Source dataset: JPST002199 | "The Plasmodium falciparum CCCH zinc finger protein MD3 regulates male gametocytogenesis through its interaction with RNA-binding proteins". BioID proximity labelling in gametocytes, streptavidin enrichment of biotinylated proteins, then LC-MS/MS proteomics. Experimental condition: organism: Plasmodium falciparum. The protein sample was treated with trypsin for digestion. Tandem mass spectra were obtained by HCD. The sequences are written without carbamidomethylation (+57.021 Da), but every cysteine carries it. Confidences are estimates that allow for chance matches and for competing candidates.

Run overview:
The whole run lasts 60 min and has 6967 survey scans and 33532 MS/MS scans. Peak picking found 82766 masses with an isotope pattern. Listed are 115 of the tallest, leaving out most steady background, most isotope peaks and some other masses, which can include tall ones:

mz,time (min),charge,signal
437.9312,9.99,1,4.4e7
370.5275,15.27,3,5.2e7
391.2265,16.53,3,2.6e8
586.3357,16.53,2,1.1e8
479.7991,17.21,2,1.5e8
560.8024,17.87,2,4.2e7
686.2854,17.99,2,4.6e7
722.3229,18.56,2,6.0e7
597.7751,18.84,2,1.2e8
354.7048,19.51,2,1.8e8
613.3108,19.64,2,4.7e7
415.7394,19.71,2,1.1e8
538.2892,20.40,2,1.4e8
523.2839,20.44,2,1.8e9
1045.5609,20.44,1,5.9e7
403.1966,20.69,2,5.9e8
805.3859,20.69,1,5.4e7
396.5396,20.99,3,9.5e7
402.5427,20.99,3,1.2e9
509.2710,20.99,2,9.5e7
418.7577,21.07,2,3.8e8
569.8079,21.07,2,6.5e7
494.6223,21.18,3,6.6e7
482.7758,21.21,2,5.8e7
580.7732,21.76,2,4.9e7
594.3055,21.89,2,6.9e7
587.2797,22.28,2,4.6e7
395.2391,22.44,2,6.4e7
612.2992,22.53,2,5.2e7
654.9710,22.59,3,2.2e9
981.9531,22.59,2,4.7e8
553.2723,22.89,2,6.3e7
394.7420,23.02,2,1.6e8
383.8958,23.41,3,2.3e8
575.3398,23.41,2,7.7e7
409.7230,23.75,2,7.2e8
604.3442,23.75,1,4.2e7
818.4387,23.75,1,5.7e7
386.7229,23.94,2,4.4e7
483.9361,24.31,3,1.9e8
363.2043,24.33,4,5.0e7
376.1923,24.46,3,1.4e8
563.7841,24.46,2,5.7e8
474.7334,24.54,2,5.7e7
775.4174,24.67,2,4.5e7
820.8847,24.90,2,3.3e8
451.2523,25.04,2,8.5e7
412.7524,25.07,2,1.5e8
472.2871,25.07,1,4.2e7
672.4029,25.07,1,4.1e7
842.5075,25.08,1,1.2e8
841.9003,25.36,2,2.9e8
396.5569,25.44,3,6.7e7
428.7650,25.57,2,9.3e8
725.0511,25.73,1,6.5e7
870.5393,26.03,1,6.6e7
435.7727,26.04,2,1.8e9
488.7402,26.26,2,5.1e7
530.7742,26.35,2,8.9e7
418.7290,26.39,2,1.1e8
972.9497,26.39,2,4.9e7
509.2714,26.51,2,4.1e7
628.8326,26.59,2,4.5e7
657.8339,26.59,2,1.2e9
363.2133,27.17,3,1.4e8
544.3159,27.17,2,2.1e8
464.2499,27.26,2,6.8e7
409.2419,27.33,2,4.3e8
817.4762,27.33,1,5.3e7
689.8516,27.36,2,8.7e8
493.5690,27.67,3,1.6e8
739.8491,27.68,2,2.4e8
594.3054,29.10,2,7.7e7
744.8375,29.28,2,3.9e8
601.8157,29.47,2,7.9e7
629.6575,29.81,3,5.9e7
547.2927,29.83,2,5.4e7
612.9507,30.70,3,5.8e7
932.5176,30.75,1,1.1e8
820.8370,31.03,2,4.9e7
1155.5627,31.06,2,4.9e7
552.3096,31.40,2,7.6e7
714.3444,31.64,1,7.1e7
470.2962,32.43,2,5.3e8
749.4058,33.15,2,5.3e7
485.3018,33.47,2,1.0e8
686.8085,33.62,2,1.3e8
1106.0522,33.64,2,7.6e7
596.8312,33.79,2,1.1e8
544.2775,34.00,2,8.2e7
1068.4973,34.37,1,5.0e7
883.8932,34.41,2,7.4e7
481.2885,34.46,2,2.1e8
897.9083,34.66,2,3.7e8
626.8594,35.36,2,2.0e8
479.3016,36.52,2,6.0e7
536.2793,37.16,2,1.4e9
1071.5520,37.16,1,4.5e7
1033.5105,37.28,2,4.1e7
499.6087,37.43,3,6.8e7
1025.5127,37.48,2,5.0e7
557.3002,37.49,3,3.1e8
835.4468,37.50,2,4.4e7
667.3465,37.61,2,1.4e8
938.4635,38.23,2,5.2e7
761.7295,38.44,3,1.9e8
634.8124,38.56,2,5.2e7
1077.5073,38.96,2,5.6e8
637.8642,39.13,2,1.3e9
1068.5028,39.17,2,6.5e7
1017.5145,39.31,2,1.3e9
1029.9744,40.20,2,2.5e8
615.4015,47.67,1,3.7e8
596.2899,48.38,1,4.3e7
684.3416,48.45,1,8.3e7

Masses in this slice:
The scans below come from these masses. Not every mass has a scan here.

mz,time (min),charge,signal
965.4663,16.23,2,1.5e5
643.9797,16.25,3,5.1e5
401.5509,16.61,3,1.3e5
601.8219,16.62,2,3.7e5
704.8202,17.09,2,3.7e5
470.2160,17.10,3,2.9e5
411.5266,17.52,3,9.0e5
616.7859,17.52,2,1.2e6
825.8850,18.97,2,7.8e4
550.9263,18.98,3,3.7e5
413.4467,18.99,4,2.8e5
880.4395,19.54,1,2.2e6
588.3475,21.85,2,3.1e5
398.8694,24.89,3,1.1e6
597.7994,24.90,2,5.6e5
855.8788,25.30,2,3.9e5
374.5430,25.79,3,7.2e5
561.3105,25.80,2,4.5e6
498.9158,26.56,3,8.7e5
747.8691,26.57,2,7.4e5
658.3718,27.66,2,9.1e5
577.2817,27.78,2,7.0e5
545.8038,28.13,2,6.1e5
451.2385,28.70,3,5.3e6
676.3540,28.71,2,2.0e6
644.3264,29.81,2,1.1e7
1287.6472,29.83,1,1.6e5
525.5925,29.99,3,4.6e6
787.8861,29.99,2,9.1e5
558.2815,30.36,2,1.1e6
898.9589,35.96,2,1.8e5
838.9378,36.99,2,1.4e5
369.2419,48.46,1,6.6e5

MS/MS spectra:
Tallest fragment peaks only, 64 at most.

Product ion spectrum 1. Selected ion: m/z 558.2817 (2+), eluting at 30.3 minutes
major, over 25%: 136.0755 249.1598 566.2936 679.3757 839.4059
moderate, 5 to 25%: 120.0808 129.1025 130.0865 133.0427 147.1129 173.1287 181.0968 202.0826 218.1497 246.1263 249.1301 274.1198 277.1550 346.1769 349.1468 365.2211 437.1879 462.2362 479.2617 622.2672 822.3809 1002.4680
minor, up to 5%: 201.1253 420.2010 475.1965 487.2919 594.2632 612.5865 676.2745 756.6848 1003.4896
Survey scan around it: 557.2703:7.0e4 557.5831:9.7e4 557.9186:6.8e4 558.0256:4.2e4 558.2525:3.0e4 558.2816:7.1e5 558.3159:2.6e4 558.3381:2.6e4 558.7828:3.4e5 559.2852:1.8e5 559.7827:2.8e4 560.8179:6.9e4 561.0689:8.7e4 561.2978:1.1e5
Matches:
1. LYCISNFAK (prob. 0.99)
Peak labels: 147.11 [y1]; 218.15 [y2]; 365.22 [y3]; 479.26 [y4]; 566.29 [y5]; 679.38 [y6]; 839.41 [y7]; 420.20 [y7^2]; 1002.47 [y8]; 277.16 [b2]; 437.19 [b3]; 129.10 [y1-H2O]; 130.09 [y1-NH3]; 201.13 [y2-NH3]; 462.24 [y4-NH3]; 822.38 [y7-NH3]; 249.16 [a2]; 202.08 [internal-SN]; 246.13 [internal-CI-CO]; 274.12 [internal-CI]; 475.20 [internal-CISN]; 120.08 [imm. F]; 133.04 [imm. C(cam)]; 136.08 [imm. Y]

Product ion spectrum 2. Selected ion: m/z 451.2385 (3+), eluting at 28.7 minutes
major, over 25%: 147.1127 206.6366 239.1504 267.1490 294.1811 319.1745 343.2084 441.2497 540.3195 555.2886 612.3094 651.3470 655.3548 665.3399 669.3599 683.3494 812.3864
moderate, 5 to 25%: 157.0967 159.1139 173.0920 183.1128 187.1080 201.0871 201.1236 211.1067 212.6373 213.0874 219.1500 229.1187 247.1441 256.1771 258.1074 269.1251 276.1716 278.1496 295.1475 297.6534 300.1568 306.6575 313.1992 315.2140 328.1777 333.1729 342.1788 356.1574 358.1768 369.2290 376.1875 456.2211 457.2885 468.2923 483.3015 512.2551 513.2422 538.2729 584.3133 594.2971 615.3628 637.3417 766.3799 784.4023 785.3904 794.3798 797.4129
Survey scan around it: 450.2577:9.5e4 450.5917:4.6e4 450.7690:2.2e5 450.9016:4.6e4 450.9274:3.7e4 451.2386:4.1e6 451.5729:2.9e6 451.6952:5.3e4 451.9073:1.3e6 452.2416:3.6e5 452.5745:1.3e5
Matches:
1. VRSPDGAEVFFK (prob. 0.99)
Peak labels: 147.11 [y1]; 294.18 [y2]; 441.25 [y3]; 540.32 [y4]; 669.36 [y5]; 797.41 [y7]; 256.18 [b2]; 343.21 [b3]; 555.29 [b5]; 278.15 [b5^2]; 612.31 [b6]; 306.66 [b6^2]; 683.35 [b7]; 342.18 [b7^2]; 812.39 [b8]; 276.17 [y2-H2O]; 651.35 [y5-H2O]; 239.15 [b2-NH3]; 594.30 [b6-H2O]; 297.65 [b6-H2O^2]; 665.34 [b7-H2O]; 333.17 [b7-H2O^2]; 794.38 [b8-H2O]; 315.21 [a3]; 584.31 [a6]; 655.35 [a7]; 173.09 [internal-AE-CO]; 201.09 [internal-AE]; 201.12 [internal-EV-CO]; 211.11 [internal-EV-H2O]; 213.09 [internal-PD]; 219.15 [internal-VF-CO]; 229.12 [internal-EV]; 247.14 [internal-VF]; 258.11 [internal-GAE]; 300.16 [internal-AEV]; 358.18 [internal-EVF-H2O]; 376.19 [internal-EVF]; 456.22 [internal-RSPD]

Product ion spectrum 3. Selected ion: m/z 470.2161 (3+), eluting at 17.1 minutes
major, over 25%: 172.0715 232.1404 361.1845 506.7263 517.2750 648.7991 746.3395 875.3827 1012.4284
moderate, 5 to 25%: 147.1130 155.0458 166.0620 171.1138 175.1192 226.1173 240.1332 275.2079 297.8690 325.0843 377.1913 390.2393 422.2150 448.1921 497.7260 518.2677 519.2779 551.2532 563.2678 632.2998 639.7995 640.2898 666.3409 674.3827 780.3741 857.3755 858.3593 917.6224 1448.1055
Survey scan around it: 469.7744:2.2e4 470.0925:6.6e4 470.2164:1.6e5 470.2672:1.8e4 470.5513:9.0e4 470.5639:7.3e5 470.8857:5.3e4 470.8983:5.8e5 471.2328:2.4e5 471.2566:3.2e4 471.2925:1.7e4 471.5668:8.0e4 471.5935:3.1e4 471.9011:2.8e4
Matches:
1. GNDNEVNFEDKK (prob. 0.99)
Peak labels: 147.11 [y1]; 275.21 [y2]; 390.24 [y3]; 519.28 [y4]; 666.34 [y5]; 172.07 [b2]; 155.05 [b2-NH3]

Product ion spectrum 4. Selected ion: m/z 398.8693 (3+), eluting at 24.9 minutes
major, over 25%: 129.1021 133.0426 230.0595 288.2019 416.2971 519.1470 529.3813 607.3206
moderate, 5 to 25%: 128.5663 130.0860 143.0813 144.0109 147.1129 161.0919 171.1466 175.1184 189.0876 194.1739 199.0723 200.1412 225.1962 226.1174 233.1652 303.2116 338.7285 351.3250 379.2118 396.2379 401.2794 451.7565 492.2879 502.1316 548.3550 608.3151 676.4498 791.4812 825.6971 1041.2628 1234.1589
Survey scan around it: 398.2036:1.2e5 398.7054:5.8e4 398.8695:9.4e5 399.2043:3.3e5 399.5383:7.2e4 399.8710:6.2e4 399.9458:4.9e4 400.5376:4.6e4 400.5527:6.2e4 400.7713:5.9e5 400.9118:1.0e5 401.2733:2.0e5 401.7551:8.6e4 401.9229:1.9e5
Matches:
1. CNEDFLLRK (prob. 0.99)
Peak labels: 147.11 [y1]; 303.21 [y2]; 416.30 [y3]; 529.38 [y4]; 676.45 [y5]; 338.73 [y5^2]; 791.48 [y6]; 396.24 [y6^2]; 519.15 [b4]; 129.10 [y1-H2O]; 130.09 [y1-NH3]; 200.14 [y3-NH3^2]; 451.76 [y7-H2O^2]; 133.04 [a1]

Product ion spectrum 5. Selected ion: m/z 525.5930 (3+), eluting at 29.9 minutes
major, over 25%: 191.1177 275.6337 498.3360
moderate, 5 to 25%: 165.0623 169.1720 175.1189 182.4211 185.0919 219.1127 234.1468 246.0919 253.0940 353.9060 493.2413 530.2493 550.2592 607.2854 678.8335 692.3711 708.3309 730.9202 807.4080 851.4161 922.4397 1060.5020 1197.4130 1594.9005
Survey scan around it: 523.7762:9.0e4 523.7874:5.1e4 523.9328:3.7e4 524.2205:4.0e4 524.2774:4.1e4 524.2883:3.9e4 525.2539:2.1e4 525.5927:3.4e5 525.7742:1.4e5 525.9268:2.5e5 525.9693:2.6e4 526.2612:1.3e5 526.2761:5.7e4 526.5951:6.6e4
Matches:
1. AFPSLHDVTNMQSK (prob. 0.99)
Peak labels: 234.15 [y2]; 493.24 [y4]; 607.29 [y5]; 708.33 [y6]; 807.41 [y7]; 922.44 [y8]; 530.25 [y9^2]; 678.83 [y12^2]; 219.11 [b2]; 191.12 [a2]; 185.09 [internal-PS]; 246.09 [internal-NM]; 253.09 [internal-HD]; 550.26 [internal-PSLHD]

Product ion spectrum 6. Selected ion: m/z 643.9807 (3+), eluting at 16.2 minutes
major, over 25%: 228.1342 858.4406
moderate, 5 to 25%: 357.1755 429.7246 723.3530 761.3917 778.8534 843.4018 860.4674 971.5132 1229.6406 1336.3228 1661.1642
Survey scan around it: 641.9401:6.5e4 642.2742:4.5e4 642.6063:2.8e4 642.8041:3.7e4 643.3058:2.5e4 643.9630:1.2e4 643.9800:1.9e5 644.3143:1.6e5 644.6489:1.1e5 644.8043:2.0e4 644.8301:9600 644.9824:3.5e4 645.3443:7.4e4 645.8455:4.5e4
Matches:
1. INEQSEGSNLPSEQNKR (prob. 0.90)
Peak labels: 761.39 [y6]; 858.44 [y7]; 429.72 [y7^2]; 971.51 [y8]; 1229.64 [y11]; 723.35 [y13^2]; 228.13 [b2]; 357.18 [b3]; 843.40 [y15-NH3^2]

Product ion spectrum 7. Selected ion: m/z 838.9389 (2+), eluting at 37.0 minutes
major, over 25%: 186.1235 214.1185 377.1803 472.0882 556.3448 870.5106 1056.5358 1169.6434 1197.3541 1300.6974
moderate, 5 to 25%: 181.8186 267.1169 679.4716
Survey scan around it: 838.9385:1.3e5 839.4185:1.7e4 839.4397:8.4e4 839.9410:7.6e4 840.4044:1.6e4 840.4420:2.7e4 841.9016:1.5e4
Matches:
1. NVYMADLISNPNVVK (prob. 0.90)
Peak labels: 556.34 [y5]; 870.51 [y8]; 1169.64 [y11]; 1300.70 [y12]; 214.12 [b2]; 377.18 [b3]; 186.12 [a2]

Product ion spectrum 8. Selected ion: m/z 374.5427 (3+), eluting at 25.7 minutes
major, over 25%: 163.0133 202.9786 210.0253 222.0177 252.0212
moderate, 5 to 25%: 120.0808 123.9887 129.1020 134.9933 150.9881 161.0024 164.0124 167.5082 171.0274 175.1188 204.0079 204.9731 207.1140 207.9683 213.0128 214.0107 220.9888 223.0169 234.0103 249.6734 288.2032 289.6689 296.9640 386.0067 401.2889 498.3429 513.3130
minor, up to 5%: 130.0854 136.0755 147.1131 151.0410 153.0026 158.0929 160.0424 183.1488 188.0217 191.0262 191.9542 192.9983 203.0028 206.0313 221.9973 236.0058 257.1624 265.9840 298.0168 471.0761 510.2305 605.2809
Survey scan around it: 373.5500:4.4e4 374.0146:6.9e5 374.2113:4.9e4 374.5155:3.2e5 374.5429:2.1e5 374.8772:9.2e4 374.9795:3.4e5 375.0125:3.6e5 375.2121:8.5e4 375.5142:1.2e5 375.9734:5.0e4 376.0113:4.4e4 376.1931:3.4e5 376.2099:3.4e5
Matches:
1. KYMSNPLLR (prob. 0.90)
Peak labels: 175.12 [y1]; 288.20 [y2]; 401.29 [y3]; 498.34 [y4]; 249.67 [y4^2]; 510.23 [b4]; 158.09 [y1-NH3]; 136.08 [imm. Y]

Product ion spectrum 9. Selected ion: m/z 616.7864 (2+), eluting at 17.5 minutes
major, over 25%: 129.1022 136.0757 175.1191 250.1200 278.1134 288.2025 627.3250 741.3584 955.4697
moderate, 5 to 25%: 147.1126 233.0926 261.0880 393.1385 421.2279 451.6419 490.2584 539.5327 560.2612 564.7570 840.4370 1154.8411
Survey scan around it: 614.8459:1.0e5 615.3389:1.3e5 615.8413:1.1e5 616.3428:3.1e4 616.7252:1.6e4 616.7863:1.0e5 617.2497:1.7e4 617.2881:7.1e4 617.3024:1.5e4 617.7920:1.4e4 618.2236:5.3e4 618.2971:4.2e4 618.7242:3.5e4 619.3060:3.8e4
Matches:
1. NYDVNHSDLR (prob. 0.99)
Peak labels: 175.12 [y1]; 288.20 [y2]; 490.26 [y4]; 627.33 [y5]; 741.36 [y6]; 840.44 [y7]; 955.47 [y8]; 278.11 [b2]; 393.14 [b3]; 261.09 [b2-NH3]; 250.12 [a2]; 136.08 [imm. Y]

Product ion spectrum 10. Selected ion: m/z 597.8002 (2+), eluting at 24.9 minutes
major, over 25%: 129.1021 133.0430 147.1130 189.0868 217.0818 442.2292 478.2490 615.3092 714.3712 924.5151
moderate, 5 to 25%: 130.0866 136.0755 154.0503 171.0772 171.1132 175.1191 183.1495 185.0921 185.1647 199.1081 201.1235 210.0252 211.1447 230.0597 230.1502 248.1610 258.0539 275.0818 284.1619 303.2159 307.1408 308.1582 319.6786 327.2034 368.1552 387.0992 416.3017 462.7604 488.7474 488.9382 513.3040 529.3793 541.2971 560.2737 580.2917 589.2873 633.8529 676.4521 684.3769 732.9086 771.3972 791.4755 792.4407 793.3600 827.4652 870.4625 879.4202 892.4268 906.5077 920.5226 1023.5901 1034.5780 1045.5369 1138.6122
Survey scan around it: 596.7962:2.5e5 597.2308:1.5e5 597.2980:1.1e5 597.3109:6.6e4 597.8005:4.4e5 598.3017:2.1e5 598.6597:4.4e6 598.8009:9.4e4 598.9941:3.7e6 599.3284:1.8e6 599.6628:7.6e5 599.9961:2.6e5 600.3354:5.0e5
Same neutral mass as scan 4, at another charge and at about the same time. Recurring here: scan 4's y1, y2, y3, y4, y5 and y6.
Matches:
1. CNEDFLLRK (prob. 0.99)
Peak labels: 147.11 [y1]; 303.22 [y2]; 416.30 [y3]; 529.38 [y4]; 676.45 [y5]; 791.48 [y6]; 920.52 [y7]; 1034.58 [y8]; 275.08 [b2]; 129.10 [y1-H2O]; 130.09 [y1-NH3]; 258.05 [b2-NH3]; 387.10 [b3-NH3]; 133.04 [a1]; 589.29 [parent-NH3^2]
Likely co-fragmented peptide: SEIPTKDVPIVHTETK (3+, m/z 598.66): 217.08 [b2]; 248.16 [y2]; 478.25 [y4]; 615.31 [y5]; 827.47 [y7]; 870.46 [b8]; 924.52 [y8]; 1023.59 [y9]; 1138.61 [y10]

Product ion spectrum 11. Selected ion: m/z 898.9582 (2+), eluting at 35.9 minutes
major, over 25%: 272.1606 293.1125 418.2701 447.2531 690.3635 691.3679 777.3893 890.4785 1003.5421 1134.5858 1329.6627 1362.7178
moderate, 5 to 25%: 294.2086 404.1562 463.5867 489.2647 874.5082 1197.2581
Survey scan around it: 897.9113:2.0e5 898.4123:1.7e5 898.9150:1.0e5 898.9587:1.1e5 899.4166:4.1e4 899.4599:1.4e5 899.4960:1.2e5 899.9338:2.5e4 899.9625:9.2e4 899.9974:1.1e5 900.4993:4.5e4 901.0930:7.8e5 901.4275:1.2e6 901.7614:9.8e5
Matches:
1. SAIYEVMEQQTVSIAK (prob. 0.90)
Peak labels: 418.27 [y4]; 874.51 [y8]; 1003.54 [y9]; 1134.59 [y10]; 1362.72 [y12]; 272.16 [b3]

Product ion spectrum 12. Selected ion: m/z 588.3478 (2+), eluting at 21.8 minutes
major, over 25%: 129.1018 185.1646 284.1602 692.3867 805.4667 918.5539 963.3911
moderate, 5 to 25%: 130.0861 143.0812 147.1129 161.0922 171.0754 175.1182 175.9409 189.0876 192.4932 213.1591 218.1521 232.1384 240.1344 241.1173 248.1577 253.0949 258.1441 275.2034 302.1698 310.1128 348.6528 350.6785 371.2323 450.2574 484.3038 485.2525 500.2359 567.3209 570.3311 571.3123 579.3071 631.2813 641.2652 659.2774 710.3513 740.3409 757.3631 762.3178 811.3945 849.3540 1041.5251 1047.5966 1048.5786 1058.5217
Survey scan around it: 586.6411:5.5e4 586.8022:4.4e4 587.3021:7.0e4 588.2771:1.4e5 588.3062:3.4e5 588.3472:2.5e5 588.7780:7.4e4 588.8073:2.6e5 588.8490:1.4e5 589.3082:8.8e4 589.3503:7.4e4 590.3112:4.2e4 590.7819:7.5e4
Matches:
1. KEIILETTTK (prob. 0.99)
Peak labels: 147.11 [y1]; 248.16 [y2]; 450.26 [y4]; 579.31 [y5]; 692.39 [y6]; 805.47 [y7]; 918.55 [y8]; 1047.60 [y9]; 258.14 [b2]; 371.23 [b3]; 129.10 [y1-H2O]; 130.09 [y1-NH3]; 240.13 [b2-H2O]; 241.12 [b2-NH3]

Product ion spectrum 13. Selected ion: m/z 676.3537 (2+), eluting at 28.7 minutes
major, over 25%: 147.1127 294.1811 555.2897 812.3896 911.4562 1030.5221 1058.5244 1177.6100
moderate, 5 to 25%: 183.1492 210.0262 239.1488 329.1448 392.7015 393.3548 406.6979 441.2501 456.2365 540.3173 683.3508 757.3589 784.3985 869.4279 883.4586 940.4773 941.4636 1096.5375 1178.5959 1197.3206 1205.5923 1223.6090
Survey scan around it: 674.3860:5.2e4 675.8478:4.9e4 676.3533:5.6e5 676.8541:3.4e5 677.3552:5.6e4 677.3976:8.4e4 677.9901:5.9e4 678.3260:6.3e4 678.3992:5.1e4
The same neutral mass as scan 2, in a different charge state and at about the same time. Shared peaks include that scan's b5, b7, b8, y1, y2, y3 and y4.
Matches:
1. VRSPDGAEVFFK (prob. 0.99)
Peak labels: 147.11 [y1]; 294.18 [y2]; 441.25 [y3]; 540.32 [y4]; 1096.54 [y10]; 555.29 [b5]; 683.35 [b7]; 812.39 [b8]; 406.70 [b8^2]; 911.46 [b9]; 456.24 [b9^2]; 1058.52 [b10]; 1205.59 [b11]; 239.15 [b2-NH3]; 784.40 [a8]; 883.46 [a9]

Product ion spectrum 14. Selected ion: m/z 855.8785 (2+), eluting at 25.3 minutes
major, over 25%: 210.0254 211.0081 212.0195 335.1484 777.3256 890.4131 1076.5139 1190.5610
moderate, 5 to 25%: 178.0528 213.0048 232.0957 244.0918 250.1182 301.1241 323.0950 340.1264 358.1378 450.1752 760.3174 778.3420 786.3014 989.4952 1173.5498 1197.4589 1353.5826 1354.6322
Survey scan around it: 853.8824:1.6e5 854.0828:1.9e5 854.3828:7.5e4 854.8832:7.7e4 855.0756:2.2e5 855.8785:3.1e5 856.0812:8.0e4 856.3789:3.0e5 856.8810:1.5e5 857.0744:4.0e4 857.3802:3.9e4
Matches:
1. ENNYNSVINNVDCR (prob. 0.99)
Peak labels: 335.15 [y2]; 450.18 [y3]; 777.33 [y6]; 890.41 [y7]; 989.50 [y8]; 1076.51 [y9]; 1190.56 [y10]; 244.09 [b2]; 358.14 [b3]; 340.13 [b3-H2O]

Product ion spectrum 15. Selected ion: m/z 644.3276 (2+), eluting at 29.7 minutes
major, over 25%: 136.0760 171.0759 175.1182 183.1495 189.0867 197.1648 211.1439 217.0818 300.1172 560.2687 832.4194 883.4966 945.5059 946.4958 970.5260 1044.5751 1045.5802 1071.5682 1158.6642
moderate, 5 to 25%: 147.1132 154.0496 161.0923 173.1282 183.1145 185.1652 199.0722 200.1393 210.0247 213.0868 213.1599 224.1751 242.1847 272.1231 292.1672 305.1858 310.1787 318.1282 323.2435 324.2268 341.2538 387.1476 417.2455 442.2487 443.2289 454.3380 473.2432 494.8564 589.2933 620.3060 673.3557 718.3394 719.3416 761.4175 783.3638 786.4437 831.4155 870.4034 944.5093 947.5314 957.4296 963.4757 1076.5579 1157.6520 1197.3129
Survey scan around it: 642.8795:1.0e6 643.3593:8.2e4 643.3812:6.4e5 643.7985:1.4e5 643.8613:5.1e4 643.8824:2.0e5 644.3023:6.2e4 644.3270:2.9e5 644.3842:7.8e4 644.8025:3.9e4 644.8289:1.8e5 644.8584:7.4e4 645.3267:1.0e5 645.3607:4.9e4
Matches:
1. SETSPLISYYK (prob. 0.99)
Peak labels: 147.11 [y1]; 310.18 [y2]; 473.24 [y3]; 560.27 [y4]; 673.36 [y5]; 786.44 [y6]; 883.50 [y7]; 442.25 [y7^2]; 970.53 [y8]; 1071.57 [y9]; 217.08 [b2]; 318.13 [b3]; 292.17 [y2-H2O]; 199.07 [b2-H2O]; 300.12 [b3-H2O]; 387.15 [b4-H2O]; 189.09 [a2]; 324.23 [internal-PLI]; 136.08 [imm. Y]
Likely co-fragmented peptide: KLVIIEGDLER (2+, m/z 642.88): 175.12 [y1]; 242.18 [b2]; 341.25 [b3]; 417.25 [y3]; 454.34 [b4]; 589.29 [y5]; 718.34 [y6]; 831.42 [y7]; 944.51 [y8]

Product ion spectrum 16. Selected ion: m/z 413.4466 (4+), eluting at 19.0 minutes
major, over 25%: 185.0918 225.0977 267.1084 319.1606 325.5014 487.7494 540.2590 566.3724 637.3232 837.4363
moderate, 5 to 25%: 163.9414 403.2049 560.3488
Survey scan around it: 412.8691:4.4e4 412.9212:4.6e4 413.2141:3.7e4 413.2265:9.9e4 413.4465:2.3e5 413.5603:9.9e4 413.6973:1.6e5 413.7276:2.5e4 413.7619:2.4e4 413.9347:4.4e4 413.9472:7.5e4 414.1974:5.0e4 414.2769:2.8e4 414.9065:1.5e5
Matches:
1. ETMSDIHSIPHNNR (prob. 0.90)
Peak labels: 403.20 [y3]; 540.26 [y4]; 637.32 [y5]; 319.16 [y5^2]; 837.44 [y7]; 487.75 [y8^2]; 325.50 [y8^3]; 225.10 [internal-HS]

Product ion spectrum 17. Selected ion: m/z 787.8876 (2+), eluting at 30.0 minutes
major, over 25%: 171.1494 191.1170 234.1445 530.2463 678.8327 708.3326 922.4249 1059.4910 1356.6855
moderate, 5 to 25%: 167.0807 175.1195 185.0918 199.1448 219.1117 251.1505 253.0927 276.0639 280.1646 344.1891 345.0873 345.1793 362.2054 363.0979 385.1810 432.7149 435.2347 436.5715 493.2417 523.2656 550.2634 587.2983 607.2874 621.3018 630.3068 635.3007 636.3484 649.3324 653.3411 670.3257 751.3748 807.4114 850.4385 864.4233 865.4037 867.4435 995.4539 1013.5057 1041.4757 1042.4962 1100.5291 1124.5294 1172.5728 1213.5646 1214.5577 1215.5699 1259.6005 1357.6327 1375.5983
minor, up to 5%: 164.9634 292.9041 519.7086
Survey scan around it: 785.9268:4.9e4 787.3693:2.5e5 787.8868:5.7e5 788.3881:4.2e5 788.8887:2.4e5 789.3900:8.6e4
Same neutral mass as scan 5, in a different charge state and at about the same time. The peaks in common include scan 5's y2, y4, y5, y6, y7, y8, y9^2 and y12^2.
Matches:
1. AFPSLHDVTNMQSK (prob. 0.99)
Peak labels: 234.14 [y2]; 362.21 [y3]; 493.24 [y4]; 607.29 [y5]; 708.33 [y6]; 807.41 [y7]; 922.42 [y8]; 1059.49 [y9]; 530.25 [y9^2]; 1172.57 [y10]; 1259.60 [y11]; 630.31 [y11^2]; 678.83 [y12^2]; 219.11 [b2]; 653.34 [b6]; 867.44 [b8]; 1213.56 [b11]; 344.19 [y3-H2O]; 345.18 [y3-NH3]; 1041.48 [y9-H2O]; 621.30 [y11-H2O^2]; 670.33 [y12-NH3^2]; 385.18 [b4-H2O]; 191.12 [a2]; 167.08 [internal-PS-H2O]; 185.09 [internal-PS]; 251.15 [internal-LH]; 253.09 [internal-HD]; 435.23 [internal-PSLH]; 550.26 [internal-PSLHD]; 649.33 [internal-PSLHDV]; 1214.56 [b11 isotope]

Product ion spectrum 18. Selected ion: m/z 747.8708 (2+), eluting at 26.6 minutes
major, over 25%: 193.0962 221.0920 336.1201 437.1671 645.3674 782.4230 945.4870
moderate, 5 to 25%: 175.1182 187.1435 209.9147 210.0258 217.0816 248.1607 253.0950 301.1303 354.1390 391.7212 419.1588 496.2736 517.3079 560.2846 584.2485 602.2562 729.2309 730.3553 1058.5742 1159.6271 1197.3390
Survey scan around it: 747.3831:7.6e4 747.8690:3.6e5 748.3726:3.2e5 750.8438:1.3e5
Matches:
1. GYDTIYHQLQTR (prob. 0.99)
Peak labels: 175.12 [y1]; 517.31 [y4]; 645.37 [y5]; 782.42 [y6]; 391.72 [y6^2]; 945.49 [y7]; 1058.57 [y8]; 1159.63 [y9]; 221.09 [b2]; 336.12 [b3]; 437.17 [b4]; 419.16 [b4-H2O]; 193.10 [a2]; 217.08 [internal-DT]; 301.13 [internal-YH]

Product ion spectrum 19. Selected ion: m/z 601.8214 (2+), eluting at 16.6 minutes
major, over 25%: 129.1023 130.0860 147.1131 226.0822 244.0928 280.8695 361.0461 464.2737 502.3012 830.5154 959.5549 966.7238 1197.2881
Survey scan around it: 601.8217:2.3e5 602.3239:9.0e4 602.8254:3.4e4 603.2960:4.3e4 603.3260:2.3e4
Matches:
1. ENESLKNQLK (prob. 0.90)
Peak labels: 147.11 [y1]; 502.30 [y4]; 830.52 [y7]; 959.55 [y8]; 244.09 [b2]; 129.10 [y1-H2O]; 130.09 [y1-NH3]; 226.08 [b2-H2O]

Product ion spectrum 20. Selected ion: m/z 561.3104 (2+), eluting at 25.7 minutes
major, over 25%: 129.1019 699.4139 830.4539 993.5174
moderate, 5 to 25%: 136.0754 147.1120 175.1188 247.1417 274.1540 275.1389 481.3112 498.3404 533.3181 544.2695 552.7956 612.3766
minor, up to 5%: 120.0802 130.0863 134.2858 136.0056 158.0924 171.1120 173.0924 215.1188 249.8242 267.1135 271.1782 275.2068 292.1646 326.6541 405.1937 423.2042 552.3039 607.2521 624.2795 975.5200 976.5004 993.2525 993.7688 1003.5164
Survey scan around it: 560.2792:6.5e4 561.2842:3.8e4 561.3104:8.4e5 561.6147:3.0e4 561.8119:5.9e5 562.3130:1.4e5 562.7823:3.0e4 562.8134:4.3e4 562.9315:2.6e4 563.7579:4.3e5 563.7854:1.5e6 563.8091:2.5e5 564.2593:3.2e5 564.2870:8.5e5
Matches:
1. KYMSNPLLR (prob. 0.99)
Peak labels: 175.12 [y1]; 498.34 [y4]; 612.38 [y5]; 699.41 [y6]; 830.45 [y7]; 993.52 [y8]; 292.16 [b2]; 423.20 [b3]; 624.28 [b5]; 158.09 [y1-NH3]; 271.18 [y2-NH3]; 481.31 [y4-NH3]; 274.15 [b2-H2O]; 275.14 [b2-NH3]; 405.19 [b3-H2O]; 607.25 [b5-NH3]; 552.30 [parent-H2O^2]; 552.80 [parent-NH3^2]; 136.08 [imm. Y]

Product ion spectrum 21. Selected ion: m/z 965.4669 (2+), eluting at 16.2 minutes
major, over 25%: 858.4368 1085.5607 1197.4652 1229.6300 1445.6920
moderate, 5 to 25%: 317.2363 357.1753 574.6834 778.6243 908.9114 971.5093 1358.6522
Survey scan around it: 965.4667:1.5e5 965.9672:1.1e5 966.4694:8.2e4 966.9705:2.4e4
Same neutral mass as scan 6, at another charge and at about the same time. Recurring here: that scan's b3, y7, y8 and y11.
Matches:
1. INEQSEGSNLPSEQNKR (prob. 0.99)
Peak labels: 858.44 [y7]; 971.51 [y8]; 1085.56 [y9]; 1229.63 [y11]; 1358.65 [y12]; 1445.69 [y13]; 908.91 [y16^2]; 357.18 [b3]

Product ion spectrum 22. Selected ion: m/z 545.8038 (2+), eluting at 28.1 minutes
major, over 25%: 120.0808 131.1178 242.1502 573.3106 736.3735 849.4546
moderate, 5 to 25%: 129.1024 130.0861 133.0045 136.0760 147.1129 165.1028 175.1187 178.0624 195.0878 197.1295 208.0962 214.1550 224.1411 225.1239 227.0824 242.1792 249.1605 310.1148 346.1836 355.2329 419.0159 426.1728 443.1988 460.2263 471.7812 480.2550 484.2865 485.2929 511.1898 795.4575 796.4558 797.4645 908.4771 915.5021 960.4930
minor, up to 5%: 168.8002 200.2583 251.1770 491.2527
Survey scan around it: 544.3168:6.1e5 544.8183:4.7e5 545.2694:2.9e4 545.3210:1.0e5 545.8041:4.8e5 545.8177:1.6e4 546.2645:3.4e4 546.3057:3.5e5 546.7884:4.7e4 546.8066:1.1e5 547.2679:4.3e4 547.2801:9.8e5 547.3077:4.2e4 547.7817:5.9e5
Matches:
1. LQIYLNGNR (prob. 0.99)
Peak labels: 175.12 [y1]; 346.18 [y3]; 460.23 [y4]; 573.31 [y5]; 736.37 [y6]; 849.45 [y7]; 242.15 [b2]; 355.23 [b3]; 443.20 [y4-NH3]; 960.49 [y8-NH3]; 224.14 [b2-H2O]; 225.12 [b2-NH3]; 214.16 [a2]; 136.08 [imm. Y]

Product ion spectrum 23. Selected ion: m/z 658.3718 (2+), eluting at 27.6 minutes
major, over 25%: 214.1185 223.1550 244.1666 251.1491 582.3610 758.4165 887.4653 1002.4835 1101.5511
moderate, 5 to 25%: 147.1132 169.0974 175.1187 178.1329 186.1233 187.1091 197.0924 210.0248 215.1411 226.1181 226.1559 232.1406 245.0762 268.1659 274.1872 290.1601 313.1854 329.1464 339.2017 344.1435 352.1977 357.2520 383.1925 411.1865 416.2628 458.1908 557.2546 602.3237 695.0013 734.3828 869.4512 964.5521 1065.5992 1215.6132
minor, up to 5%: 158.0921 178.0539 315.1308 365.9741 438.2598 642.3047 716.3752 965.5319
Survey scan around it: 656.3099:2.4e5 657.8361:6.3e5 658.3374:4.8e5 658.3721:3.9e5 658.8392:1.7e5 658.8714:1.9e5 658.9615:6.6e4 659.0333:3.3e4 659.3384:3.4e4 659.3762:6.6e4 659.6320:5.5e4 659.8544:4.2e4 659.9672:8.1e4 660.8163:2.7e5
Matches:
1. HITPDAVPQLPK (prob. 0.99)
Peak labels: 147.11 [y1]; 244.17 [y2]; 357.25 [y3]; 582.36 [y5]; 964.55 [y9]; 1065.60 [y10]; 251.15 [b2]; 352.20 [b3]; 734.38 [b7]; 226.16 [y2-H2O]; 716.38 [b7-H2O]; 223.16 [a2]; 268.17 [internal-AVP]; 339.20 [internal-PQL]; 383.19 [internal-PDAV]

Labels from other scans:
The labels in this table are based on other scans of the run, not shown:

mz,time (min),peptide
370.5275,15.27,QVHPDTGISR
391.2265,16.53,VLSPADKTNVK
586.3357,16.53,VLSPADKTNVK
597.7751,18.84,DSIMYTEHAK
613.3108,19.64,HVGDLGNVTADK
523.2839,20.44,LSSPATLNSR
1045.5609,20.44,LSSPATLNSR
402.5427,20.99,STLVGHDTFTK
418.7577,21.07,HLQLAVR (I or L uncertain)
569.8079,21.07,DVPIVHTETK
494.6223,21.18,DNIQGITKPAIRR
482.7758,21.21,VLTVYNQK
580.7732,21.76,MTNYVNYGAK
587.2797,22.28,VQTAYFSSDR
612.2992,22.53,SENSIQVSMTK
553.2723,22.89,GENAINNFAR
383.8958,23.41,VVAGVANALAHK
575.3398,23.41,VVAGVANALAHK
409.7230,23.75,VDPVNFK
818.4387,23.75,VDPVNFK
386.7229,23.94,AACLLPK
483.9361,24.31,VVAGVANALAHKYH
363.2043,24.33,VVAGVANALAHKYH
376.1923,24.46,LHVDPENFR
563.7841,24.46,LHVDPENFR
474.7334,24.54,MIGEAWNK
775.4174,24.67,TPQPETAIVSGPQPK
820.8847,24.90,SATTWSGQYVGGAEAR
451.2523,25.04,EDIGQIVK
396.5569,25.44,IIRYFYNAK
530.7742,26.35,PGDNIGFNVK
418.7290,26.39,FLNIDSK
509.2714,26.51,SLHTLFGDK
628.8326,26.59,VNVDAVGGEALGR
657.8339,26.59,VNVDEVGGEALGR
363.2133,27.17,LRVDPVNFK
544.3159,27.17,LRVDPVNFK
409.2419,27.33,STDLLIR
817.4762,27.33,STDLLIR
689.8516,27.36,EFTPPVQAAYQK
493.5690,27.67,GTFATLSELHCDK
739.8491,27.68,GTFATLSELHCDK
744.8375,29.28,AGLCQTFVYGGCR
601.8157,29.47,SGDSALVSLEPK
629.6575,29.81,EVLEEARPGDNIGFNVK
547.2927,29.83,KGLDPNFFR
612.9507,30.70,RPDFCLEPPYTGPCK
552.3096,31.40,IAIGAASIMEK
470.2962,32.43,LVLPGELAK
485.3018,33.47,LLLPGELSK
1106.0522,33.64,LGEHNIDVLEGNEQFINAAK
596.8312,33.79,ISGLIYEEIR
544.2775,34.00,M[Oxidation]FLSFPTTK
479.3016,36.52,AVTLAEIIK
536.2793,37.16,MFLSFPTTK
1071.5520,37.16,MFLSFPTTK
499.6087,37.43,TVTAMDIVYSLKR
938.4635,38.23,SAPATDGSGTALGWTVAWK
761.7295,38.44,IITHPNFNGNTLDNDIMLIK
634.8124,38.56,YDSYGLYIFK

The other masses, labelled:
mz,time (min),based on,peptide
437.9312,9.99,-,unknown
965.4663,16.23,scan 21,INEQSEGSNLPSEQNKR
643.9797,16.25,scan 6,INEQSEGSNLPSEQNKR
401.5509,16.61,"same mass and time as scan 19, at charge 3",ENESLKNQLK
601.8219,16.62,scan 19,ENESLKNQLK
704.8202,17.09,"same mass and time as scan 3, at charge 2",GNDNEVNFEDKK
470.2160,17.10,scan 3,GNDNEVNFEDKK
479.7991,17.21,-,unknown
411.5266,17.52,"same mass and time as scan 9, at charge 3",NYDVNHSDLR
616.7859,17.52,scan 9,NYDVNHSDLR
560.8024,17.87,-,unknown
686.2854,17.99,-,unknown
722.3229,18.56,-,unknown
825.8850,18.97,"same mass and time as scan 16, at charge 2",ETMSDIHSIPHNNR
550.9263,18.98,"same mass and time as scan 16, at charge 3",ETMSDIHSIPHNNR
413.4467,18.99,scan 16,ETMSDIHSIPHNNR
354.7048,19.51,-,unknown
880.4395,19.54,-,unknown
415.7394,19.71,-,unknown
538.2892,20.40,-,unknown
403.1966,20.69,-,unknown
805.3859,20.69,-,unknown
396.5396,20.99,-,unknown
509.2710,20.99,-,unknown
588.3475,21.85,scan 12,KEIILETTTK
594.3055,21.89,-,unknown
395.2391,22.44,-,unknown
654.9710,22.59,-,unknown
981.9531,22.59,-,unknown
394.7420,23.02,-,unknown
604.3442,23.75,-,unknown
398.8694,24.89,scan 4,CNEDFLLRK
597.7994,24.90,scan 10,CNEDFLLRK
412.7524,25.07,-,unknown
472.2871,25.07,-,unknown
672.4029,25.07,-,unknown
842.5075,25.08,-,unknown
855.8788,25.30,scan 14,ENNYNSVINNVDCR
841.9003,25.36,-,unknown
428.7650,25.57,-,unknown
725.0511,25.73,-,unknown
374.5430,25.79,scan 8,KYMSNPLLR
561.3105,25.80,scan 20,KYMSNPLLR
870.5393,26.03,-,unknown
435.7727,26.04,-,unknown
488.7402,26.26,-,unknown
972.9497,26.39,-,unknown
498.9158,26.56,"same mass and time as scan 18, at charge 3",GYDTIYHQLQTR
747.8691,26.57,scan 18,GYDTIYHQLQTR
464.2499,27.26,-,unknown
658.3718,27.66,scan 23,HITPDAVPQLPK
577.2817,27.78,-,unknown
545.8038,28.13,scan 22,LQIYLNGNR
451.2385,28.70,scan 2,VRSPDGAEVFFK
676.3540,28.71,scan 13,VRSPDGAEVFFK
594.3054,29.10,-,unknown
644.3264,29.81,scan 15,SETSPLISYYK
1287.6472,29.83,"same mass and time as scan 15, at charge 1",SETSPLISYYK
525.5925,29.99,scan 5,AFPSLHDVTNMQSK
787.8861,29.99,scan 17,AFPSLHDVTNMQSK
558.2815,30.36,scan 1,LYCISNFAK
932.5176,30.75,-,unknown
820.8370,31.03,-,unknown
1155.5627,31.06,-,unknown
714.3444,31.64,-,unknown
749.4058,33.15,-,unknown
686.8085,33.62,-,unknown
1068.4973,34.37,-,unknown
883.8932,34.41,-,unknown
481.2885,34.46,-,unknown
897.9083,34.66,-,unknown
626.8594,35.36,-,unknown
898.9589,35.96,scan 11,SAIYEVMEQQTVSIAK
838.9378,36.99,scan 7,NVYMADLISNPNVVK
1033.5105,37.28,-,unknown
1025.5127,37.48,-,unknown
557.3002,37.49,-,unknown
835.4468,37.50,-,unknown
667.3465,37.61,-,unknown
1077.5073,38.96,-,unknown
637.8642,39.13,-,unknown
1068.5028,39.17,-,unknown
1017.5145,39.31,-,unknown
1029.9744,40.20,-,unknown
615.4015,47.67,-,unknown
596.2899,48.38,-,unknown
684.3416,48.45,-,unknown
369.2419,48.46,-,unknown